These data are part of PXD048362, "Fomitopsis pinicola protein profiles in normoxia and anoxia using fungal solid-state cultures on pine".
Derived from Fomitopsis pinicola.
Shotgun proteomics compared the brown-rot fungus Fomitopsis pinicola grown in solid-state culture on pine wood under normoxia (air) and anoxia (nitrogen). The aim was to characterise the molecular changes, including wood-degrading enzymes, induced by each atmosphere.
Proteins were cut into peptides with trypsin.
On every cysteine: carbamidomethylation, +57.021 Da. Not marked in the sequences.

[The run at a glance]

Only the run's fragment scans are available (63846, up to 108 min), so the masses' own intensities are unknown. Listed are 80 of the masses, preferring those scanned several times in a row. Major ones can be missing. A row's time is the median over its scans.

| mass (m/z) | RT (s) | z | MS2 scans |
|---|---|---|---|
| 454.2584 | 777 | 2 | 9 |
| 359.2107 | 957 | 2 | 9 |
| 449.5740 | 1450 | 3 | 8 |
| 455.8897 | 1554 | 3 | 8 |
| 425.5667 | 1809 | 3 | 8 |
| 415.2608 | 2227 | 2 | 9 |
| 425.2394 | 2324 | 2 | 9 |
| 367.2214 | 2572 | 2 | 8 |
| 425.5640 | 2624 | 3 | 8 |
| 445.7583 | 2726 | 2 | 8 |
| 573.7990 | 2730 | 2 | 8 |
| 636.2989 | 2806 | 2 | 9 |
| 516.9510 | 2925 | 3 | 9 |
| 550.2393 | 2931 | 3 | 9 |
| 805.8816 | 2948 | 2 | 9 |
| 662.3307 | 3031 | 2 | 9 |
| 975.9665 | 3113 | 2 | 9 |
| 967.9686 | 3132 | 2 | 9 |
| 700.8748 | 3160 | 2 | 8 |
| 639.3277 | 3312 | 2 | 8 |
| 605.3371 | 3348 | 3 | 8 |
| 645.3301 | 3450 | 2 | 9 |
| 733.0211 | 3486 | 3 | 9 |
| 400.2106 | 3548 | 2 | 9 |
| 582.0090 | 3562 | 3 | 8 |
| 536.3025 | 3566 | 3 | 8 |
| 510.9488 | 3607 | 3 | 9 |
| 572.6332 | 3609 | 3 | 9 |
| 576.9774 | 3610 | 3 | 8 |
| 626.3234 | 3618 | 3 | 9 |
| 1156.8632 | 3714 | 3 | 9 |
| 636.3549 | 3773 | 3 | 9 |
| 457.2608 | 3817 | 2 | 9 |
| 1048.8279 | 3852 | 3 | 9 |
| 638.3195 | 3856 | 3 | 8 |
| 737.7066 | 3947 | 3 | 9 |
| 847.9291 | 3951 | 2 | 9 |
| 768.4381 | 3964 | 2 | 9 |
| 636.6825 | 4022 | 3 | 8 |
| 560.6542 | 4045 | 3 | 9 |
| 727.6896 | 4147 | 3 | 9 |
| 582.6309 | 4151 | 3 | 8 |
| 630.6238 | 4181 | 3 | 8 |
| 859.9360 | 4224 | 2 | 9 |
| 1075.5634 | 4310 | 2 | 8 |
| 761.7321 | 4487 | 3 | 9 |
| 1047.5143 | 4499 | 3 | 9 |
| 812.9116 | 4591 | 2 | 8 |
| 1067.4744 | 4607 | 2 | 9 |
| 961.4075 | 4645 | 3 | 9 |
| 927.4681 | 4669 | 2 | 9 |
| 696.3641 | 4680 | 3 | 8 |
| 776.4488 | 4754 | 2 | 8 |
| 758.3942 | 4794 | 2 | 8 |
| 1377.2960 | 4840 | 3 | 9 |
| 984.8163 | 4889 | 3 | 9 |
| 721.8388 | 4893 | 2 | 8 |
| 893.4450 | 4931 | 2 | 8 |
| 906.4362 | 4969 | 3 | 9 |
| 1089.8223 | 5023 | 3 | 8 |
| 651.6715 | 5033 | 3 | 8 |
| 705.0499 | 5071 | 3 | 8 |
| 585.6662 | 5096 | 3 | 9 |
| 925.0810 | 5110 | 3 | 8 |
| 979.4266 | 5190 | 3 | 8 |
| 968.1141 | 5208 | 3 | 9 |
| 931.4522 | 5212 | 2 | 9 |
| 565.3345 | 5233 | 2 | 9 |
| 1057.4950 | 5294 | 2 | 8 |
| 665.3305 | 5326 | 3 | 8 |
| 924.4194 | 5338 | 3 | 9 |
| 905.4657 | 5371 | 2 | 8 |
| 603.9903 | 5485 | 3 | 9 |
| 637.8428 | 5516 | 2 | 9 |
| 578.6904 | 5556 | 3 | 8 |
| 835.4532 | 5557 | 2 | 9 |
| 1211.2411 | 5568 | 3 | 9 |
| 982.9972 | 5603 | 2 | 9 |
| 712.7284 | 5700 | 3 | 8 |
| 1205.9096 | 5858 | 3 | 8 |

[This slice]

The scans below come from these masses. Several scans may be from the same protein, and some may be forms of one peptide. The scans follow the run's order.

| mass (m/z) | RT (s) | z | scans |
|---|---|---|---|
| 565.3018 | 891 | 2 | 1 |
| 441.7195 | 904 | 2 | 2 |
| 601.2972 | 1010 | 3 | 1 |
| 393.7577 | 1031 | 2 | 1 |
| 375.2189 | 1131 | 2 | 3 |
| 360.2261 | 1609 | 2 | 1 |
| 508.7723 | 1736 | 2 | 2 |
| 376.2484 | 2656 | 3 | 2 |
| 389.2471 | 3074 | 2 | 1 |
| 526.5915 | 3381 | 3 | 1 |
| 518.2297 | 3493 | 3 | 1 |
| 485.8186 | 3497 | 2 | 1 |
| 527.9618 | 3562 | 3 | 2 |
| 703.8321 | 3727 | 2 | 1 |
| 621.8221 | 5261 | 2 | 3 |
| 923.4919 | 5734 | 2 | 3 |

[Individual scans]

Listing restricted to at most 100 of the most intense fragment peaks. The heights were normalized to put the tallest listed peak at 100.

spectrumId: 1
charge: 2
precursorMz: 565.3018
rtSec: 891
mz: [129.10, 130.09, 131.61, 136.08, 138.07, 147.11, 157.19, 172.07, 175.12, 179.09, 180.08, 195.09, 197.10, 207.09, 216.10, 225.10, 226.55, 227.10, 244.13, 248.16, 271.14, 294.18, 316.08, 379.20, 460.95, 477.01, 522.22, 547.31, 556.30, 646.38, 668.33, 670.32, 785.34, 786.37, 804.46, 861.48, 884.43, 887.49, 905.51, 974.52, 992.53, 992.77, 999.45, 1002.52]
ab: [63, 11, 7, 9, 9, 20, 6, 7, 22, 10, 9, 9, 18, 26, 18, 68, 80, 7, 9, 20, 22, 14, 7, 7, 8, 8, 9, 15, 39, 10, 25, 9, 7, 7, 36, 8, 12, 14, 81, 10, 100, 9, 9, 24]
Best candidate: HSTGTVSITAR
Probability correct: 99%
Could also be: none
Source protein: GOLD domain-containing protein (FOMPIDRAFT_1153922, S8EV47, Fomitopsis schrenkii)
Peak assignments: y10 992.53 | y9 905.51 | b2 225.10 | parent-H2O 2+ 556.30 | y8 804.46 | b2-H2O 207.09 | y1 175.12 | a2 197.10 | y9-H2O 887.49 | y10-H2O 974.52 | y6 646.38 | b7 670.32

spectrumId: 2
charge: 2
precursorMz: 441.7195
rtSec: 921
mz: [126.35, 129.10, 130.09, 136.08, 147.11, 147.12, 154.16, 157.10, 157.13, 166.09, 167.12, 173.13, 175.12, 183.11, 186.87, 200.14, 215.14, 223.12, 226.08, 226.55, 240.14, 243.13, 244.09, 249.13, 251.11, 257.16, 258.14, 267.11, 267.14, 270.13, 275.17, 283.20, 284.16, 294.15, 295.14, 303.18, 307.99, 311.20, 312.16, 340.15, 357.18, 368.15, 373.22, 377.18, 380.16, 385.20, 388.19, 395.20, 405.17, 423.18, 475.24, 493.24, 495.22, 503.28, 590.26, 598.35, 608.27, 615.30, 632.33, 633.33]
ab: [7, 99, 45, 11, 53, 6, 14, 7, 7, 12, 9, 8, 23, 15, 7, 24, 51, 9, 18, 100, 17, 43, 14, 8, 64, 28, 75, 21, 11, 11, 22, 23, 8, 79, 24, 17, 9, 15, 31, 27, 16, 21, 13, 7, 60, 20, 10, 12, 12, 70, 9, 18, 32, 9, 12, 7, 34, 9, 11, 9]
Best candidate: (ac)-AHELDQK
Probability correct: 99%
Could also be: none
Source protein: protein kinase C (FOMPIDRAFT_1112130, S8EJ91, Fomitopsis schrenkii)
Peak assignments: y1-H2O 129.10 | y2-NH3 258.14 | b2 251.11 | b3 380.16 | y1 147.11 | y1-NH3 130.09 | b5 608.27 | internal HELD 495.22 | y2-H2O 257.16 | y2 275.17 | y6 2+ 385.20 | b4 493.24 | internal LDQ 357.18 | b5-H2O 590.26 | y5 632.33 | y5-NH3 615.30 | a2 223.12 | y4 503.28

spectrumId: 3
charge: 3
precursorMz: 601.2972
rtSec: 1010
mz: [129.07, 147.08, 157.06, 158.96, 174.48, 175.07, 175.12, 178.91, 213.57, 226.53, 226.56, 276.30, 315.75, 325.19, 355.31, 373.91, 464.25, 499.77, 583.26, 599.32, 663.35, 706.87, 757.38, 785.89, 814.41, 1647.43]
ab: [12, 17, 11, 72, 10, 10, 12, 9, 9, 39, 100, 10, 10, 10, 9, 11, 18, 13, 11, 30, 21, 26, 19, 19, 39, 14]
Best candidate: SSGGTSQAQAPLPDSSRR
Probability correct: 99%
Could also be: none
Source protein: protein kinase C (FOMPIDRAFT_1112130, S8EJ91, Fomitopsis schrenkii)
Peak assignments: y16 2+ 814.41 | y11 2+ 599.32 | y13 2+ 706.87 | y12 2+ 663.35 | y15 2+ 785.89 | y14 2+ 757.38 | y8 2+ 464.25 | a2 147.08 | y9 2+ 499.77 | y1 175.12 | b2-H2O 157.06 | b2 175.07

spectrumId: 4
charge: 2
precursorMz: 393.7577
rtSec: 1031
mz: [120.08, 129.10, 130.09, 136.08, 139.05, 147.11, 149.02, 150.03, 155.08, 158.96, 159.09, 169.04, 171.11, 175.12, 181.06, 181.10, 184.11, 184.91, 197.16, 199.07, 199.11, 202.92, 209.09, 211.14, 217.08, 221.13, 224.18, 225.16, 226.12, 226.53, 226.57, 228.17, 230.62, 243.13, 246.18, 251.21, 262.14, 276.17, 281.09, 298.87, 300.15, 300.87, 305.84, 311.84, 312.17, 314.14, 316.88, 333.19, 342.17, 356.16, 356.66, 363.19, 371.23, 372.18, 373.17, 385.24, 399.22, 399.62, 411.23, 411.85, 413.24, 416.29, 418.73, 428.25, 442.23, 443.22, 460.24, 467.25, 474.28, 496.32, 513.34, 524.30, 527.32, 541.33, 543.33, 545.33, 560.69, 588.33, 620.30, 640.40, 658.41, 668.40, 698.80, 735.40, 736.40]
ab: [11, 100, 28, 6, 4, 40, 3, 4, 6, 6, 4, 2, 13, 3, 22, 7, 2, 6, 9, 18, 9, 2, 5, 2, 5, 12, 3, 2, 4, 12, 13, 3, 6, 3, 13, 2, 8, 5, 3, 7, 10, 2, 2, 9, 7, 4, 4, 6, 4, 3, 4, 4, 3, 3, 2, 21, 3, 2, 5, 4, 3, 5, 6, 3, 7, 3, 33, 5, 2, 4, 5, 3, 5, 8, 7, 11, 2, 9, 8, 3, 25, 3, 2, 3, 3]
Best candidate: KLEGIVK
Probability correct: 90%
Could also be: none
Source protein: GOLD domain-containing protein (FOMPIDRAFT_1160641, S8EFY7, Fomitopsis schrenkii)
Peak assignments: y1-H2O 129.10 | y1 147.11 | y1-NH3 130.09 | y6 658.41 | parent-NH3 2+ 385.24 | y2 246.18 | y5 545.33 | internal LEG 300.15 | b5 541.33 | a5 513.34 | y4 416.29 | b4-NH3 411.23 | y5-H2O 527.32 | b5-NH3 524.30 | b4 428.25 | internal LEGI 413.24 | y2-H2O 228.17 | b3 371.23 | b6 640.40 | internal EGIV 399.22 | b2-H2O 224.18 | b2-NH3 225.16

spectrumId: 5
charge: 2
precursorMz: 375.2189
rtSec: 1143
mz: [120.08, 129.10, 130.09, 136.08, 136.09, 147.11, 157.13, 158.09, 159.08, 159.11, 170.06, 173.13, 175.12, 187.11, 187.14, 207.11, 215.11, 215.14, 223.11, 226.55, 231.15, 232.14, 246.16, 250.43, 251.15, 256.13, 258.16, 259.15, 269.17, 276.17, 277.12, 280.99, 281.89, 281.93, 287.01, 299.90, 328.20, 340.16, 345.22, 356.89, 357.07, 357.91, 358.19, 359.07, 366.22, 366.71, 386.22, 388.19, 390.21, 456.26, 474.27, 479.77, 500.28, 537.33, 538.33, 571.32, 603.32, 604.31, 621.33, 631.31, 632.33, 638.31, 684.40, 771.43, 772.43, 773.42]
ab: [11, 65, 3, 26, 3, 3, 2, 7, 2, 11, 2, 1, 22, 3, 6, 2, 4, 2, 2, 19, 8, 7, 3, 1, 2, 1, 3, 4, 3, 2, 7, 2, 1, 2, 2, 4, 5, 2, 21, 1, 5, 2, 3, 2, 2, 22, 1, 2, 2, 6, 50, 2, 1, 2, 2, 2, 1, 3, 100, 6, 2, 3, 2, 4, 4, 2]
Best candidate: not identified

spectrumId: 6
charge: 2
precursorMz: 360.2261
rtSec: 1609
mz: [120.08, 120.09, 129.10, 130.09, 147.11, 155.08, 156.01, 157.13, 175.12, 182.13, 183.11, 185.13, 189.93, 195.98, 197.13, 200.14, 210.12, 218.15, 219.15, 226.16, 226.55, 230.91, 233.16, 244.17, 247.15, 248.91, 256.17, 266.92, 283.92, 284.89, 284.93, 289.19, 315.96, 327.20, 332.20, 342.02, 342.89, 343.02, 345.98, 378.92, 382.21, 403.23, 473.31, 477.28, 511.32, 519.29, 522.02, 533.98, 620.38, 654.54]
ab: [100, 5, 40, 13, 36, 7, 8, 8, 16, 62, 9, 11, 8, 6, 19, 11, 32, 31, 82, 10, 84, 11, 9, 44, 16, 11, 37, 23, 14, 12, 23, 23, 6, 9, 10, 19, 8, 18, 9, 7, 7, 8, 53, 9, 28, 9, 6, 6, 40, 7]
Best candidate: VFLAAAK
Probability correct: 80%
Could also be: none
Source protein: protein kinase C (FOMPIDRAFT_1112130, S8EJ91, Fomitopsis schrenkii), if the peptide is right
Peak assignments: imm. F 120.08 | a2 219.15 | y5 473.31 | y1-H2O 129.10 | y6 620.38 | internal LAA 256.17 | y1 147.11 | y2 218.15 | y3 289.19 | b2 247.15 | y1-NH3 130.09 | y2-H2O 200.14 | internal FLA 332.20 | internal LAAA 327.20 | internal FLAA 403.23

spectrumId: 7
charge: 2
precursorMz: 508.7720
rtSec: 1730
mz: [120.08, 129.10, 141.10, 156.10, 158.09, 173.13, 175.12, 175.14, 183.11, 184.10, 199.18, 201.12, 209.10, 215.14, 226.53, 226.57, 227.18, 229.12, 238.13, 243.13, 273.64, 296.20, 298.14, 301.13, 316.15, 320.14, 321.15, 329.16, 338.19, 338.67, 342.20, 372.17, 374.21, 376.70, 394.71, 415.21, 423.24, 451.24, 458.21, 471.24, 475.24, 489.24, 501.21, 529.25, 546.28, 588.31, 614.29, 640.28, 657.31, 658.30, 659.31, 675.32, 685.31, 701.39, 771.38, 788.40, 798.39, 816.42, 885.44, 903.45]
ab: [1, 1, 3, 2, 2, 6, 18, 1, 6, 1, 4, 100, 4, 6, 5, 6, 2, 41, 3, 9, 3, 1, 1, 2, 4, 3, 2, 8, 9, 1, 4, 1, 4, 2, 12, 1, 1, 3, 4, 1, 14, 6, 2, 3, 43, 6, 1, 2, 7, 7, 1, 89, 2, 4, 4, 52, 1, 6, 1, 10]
Best candidate: ISDLVDAQR
Probability correct: 99%
Could also be: none
Source protein: protein kinase C (FOMPIDRAFT_1112130, S8EJ91, Fomitopsis schrenkii)
Peak assignments: b2 201.12 | y1 175.12 | y8 903.45 | y5 588.31 | a2 173.13 | y7 816.42 | b2-H2O 183.11 | y4 489.24 | y6 701.39 | y3 374.21 | b3 316.15 | y1-NH3 158.09 | b3-H2O 298.14 | y8-H2O 885.44
Probable second peptide in the scan: DLIEAHYR [z=2] - b2 229.12 | b3 342.20 | y3 475.24 | y4 546.28 | y5 675.32 | y6 788.40

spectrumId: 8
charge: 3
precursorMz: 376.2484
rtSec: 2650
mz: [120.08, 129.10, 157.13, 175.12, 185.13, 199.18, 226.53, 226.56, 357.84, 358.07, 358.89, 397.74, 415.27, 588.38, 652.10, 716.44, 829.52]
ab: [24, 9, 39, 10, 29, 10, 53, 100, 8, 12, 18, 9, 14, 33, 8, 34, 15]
Best candidate: IALLQTALKR
Probability correct: 99%
Could also be: none
Source protein: protein kinase C (FOMPIDRAFT_1112130, S8EJ91, Fomitopsis schrenkii)
Peak assignments: a2 157.13 | y6 716.44 | y5 588.38 | b2 185.13 | y7 829.52 | y7 2+ 415.27 | y1 175.12

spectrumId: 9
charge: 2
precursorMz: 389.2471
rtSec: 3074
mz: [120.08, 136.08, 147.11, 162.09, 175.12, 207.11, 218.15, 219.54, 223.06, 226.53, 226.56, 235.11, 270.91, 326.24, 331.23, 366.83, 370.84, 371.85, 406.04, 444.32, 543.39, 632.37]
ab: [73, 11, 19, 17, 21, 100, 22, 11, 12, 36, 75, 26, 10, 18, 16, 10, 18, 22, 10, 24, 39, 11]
Best candidate: SFVLLAK
Probability correct: 99%
Could also be: none
Source protein: Cytochrome P450 oxidoreductase OrdA-like protein (FOMPIDRAFT_152196, S8E679, Fomitopsis schrenkii)
Peak assignments: a2 207.11 | imm. F 120.08 | y5 543.39 | b2 235.11 | y4 444.32 | y2 218.15 | y1 147.11 | internal VLL 326.24 | y3 331.23

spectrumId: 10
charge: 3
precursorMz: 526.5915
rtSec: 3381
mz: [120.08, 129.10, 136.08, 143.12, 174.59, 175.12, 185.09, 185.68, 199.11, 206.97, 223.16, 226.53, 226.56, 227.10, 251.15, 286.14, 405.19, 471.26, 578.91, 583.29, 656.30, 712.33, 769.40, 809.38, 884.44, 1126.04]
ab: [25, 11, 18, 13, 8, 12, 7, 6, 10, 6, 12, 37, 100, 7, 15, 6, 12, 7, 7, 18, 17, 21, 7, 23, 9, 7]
Best candidate: HIEFELPEGTSYR
Probability correct: 99%
Could also be: none
Source protein: Cytochrome P450 oxidoreductase OrdA-like protein (FOMPIDRAFT_152196, S8E679, Fomitopsis schrenkii)
Peak assignments: imm. F 120.08 | y7 809.38 | y6 712.33 | imm. Y 136.08 | y5 583.29 | b5 656.30 | b2 251.15 | y7 2+ 405.19 | a2 223.16 | y1 175.12 | internal PE-CO 199.11 | b6 769.40 | internal PE 227.10

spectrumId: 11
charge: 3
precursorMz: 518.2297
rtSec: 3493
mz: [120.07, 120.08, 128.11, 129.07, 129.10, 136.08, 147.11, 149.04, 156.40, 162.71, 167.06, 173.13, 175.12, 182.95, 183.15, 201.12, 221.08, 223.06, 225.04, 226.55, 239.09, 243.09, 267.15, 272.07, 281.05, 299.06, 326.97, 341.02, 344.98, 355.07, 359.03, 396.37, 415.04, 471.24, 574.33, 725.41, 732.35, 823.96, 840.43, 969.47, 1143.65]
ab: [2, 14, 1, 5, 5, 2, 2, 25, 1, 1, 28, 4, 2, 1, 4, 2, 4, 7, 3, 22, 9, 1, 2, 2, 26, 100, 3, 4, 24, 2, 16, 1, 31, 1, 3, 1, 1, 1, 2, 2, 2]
Best candidate: ECFFEDLHVNDK
Probability correct: 90%
Could also be: none
Source protein: GOLD domain-containing protein (FOMPIDRAFT_1153922, S8EV47, Fomitopsis schrenkii)
Peak assignments: imm. F 120.08 | y1-H2O 129.10 | y1 147.11 | b2-H2O 272.07 | y7 840.43 | y8 969.47 | y6 725.41

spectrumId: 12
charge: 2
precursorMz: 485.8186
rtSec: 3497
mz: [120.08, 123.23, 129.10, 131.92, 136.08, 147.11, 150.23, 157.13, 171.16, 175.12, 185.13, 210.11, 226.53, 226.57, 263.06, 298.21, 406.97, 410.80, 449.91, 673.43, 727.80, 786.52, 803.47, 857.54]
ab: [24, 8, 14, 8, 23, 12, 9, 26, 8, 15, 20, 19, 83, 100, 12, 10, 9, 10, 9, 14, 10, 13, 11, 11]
Best candidate: IALLQTALK
Probability correct: 85%
Could also be: none
Source protein: protein kinase C (FOMPIDRAFT_1112130, S8EJ91, Fomitopsis schrenkii)
Peak assignments: a2 157.13 | b2 185.13 | y6 673.43 | y1-H2O 129.10 | y7 786.52 | y1 147.11 | y8 857.54 | b3 298.21

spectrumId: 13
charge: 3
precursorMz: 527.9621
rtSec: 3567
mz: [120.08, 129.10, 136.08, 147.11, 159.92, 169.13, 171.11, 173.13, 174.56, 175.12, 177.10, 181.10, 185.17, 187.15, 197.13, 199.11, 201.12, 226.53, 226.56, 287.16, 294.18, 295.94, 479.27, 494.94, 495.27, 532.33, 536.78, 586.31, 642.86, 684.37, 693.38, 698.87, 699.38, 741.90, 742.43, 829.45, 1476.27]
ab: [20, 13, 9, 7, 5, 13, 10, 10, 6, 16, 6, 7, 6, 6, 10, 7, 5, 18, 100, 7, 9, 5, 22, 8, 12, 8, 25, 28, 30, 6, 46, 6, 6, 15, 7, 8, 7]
Best candidate: VPTLVDAALEAGGGRR
Probability correct: 99%
Could also be: none
Source protein: Cytochrome P450 oxidoreductase OrdA-like protein (FOMPIDRAFT_152196, S8E679, Fomitopsis schrenkii)
Peak assignments: y14 2+ 693.38 | y13 2+ 642.86 | y12 2+ 586.31 | y11 2+ 536.78 | y10 2+ 479.27 | y1 175.12 | y15 2+ 741.90 | a2 169.13 | b2 197.13 | internal PT-CO 171.11 | y15 3+ 494.94 | internal PT-H2O 181.10 | internal PT 199.11 | y6 2+ 287.16

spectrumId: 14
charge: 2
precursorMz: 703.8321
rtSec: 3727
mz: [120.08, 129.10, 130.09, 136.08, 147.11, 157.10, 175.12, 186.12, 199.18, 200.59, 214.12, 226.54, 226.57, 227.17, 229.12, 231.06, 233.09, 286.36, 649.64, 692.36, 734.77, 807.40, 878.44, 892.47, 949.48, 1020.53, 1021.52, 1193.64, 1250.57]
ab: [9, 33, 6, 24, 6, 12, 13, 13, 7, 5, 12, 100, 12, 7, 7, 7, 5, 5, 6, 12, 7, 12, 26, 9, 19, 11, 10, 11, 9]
Best candidate: GVDDAAADELFQR
Probability correct: 99%
Could also be: none
Source protein: Cytochrome P450 oxidoreductase OrdA-like protein (FOMPIDRAFT_152196, S8E679, Fomitopsis schrenkii)
Peak assignments: a2 129.10 | y7 878.44 | y8 949.48 | y1 175.12 | internal AAA 214.12 | y6 807.40 | b2 157.10 | y5 692.36 | y9 1020.53 | y11 1250.57 | imm. F 120.08

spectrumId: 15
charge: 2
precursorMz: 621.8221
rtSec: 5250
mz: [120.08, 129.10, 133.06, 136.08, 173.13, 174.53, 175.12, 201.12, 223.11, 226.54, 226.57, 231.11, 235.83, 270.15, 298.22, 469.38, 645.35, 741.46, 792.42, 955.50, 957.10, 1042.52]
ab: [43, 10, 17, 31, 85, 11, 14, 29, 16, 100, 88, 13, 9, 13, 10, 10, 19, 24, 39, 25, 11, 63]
Best candidate: SLSYFEDLLR
Probability correct: 99%
Could also be: none
Source protein: protein kinase C (FOMPIDRAFT_1112130, S8EJ91, Fomitopsis schrenkii)
Peak assignments: a2 173.13 | y8 1042.52 | imm. F 120.08 | y6 792.42 | imm. Y 136.08 | b2 201.12 | y7 955.50 | y5 645.35 | y1 175.12 | b3-H2O 270.15

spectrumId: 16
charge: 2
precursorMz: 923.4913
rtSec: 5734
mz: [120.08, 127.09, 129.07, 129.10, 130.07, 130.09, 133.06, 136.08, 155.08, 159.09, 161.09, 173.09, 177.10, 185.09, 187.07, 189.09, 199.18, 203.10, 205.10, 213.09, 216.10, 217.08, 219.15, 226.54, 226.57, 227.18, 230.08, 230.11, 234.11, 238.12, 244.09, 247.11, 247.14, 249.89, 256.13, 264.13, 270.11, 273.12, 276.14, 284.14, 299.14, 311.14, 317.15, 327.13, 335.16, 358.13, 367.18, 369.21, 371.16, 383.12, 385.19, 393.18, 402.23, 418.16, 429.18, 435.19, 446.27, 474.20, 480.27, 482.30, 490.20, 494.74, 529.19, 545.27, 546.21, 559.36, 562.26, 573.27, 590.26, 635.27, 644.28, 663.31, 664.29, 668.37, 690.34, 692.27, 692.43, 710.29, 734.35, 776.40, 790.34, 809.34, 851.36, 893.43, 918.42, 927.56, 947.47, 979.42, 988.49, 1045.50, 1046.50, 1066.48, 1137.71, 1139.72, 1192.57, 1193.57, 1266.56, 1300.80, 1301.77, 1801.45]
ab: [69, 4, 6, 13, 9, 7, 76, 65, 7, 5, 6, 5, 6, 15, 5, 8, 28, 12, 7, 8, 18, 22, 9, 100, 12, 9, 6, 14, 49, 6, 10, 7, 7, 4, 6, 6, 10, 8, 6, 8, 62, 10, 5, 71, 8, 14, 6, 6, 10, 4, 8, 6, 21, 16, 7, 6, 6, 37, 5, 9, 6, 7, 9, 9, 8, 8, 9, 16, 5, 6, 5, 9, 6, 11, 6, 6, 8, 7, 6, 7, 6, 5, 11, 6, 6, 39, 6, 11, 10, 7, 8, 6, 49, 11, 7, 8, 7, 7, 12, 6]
Best candidate: STNDQYPIPTGLLWIK
Probability correct: 90%
Could also be: none
Source protein: protein kinase C (FOMPIDRAFT_1112130, S8EJ91, Fomitopsis schrenkii)
Peak assignments: imm. Y 136.08 | y10 1137.71 | y8 927.56 | b4 418.16 | y1-H2O 129.10 | b5-NH3 529.19 | b2 189.09 | b5 546.21 | y4 559.36 | y1-NH3 130.09 | y3 446.27 | a2 161.09 | imm. W 159.09
Probable second peptide in the scan: YYFVYDAGSSQVGFATTQYTDATTN [z=3] - y1 133.06 | y2 234.11 | b2 327.13 | b3 474.20 | b4 573.27 | b6 851.36 | b8 979.42

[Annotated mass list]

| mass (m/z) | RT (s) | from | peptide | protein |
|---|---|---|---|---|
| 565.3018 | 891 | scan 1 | HSTGTVSITAR | GOLD domain-containing protein (S8EV47) |
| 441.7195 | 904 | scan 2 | (ac)-AHELDQK | protein kinase C (S8EJ91) |
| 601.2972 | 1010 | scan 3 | SSGGTSQAQAPLPDSSRR | protein kinase C (S8EJ91) |
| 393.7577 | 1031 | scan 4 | KLEGIVK | GOLD domain-containing protein (S8EFY7) |
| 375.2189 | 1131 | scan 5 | unknown | - |
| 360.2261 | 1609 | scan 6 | VFLAAAK (uncertain) | protein kinase C (S8EJ91), if the peptide is right |
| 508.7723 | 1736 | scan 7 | ISDLVDAQR | protein kinase C (S8EJ91) |
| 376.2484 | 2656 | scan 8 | IALLQTALKR | protein kinase C (S8EJ91) |
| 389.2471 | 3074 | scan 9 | SFVLLAK | Cytochrome P450 oxidoreductase OrdA-like protein (S8E679) |
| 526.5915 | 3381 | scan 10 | HIEFELPEGTSYR | Cytochrome P450 oxidoreductase OrdA-like protein (S8E679) |
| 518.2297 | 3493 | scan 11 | ECFFEDLHVNDK | GOLD domain-containing protein (S8EV47) |
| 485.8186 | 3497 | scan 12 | IALLQTALK | protein kinase C (S8EJ91) |
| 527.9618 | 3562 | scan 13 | VPTLVDAALEAGGGRR | Cytochrome P450 oxidoreductase OrdA-like protein (S8E679) |
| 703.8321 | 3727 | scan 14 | GVDDAAADELFQR | Cytochrome P450 oxidoreductase OrdA-like protein (S8E679) |
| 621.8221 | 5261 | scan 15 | SLSYFEDLLR | protein kinase C (S8EJ91) |
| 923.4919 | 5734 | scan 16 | STNDQYPIPTGLLWIK | protein kinase C (S8EJ91) |

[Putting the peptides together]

- Scans 1 and 11: 2 peptides of GOLD domain-containing protein (FOMPIDRAFT_1153922, S8EV47, Fomitopsis schrenkii). These scans cover residues 10-21 and 54-64 of its 175 residues.
- Scans 2, 3, 7, 8, 12, 15 and 16: 7 peptides of protein kinase C (FOMPIDRAFT_1112130, S8EJ91, Fomitopsis schrenkii). These scans cover residues 15-21, 65-74, 109-126, 222-231 and 340-364 of its 1114 residues. Scan 6 may belong here too.
- Scans 9, 10, 13 and 14: 4 peptides of Cytochrome P450 oxidoreductase OrdA-like protein (FOMPIDRAFT_152196, S8E679, Fomitopsis schrenkii). These scans cover residues 28-34, 593-608, 697-709 and 1034-1046 of its 1058 residues.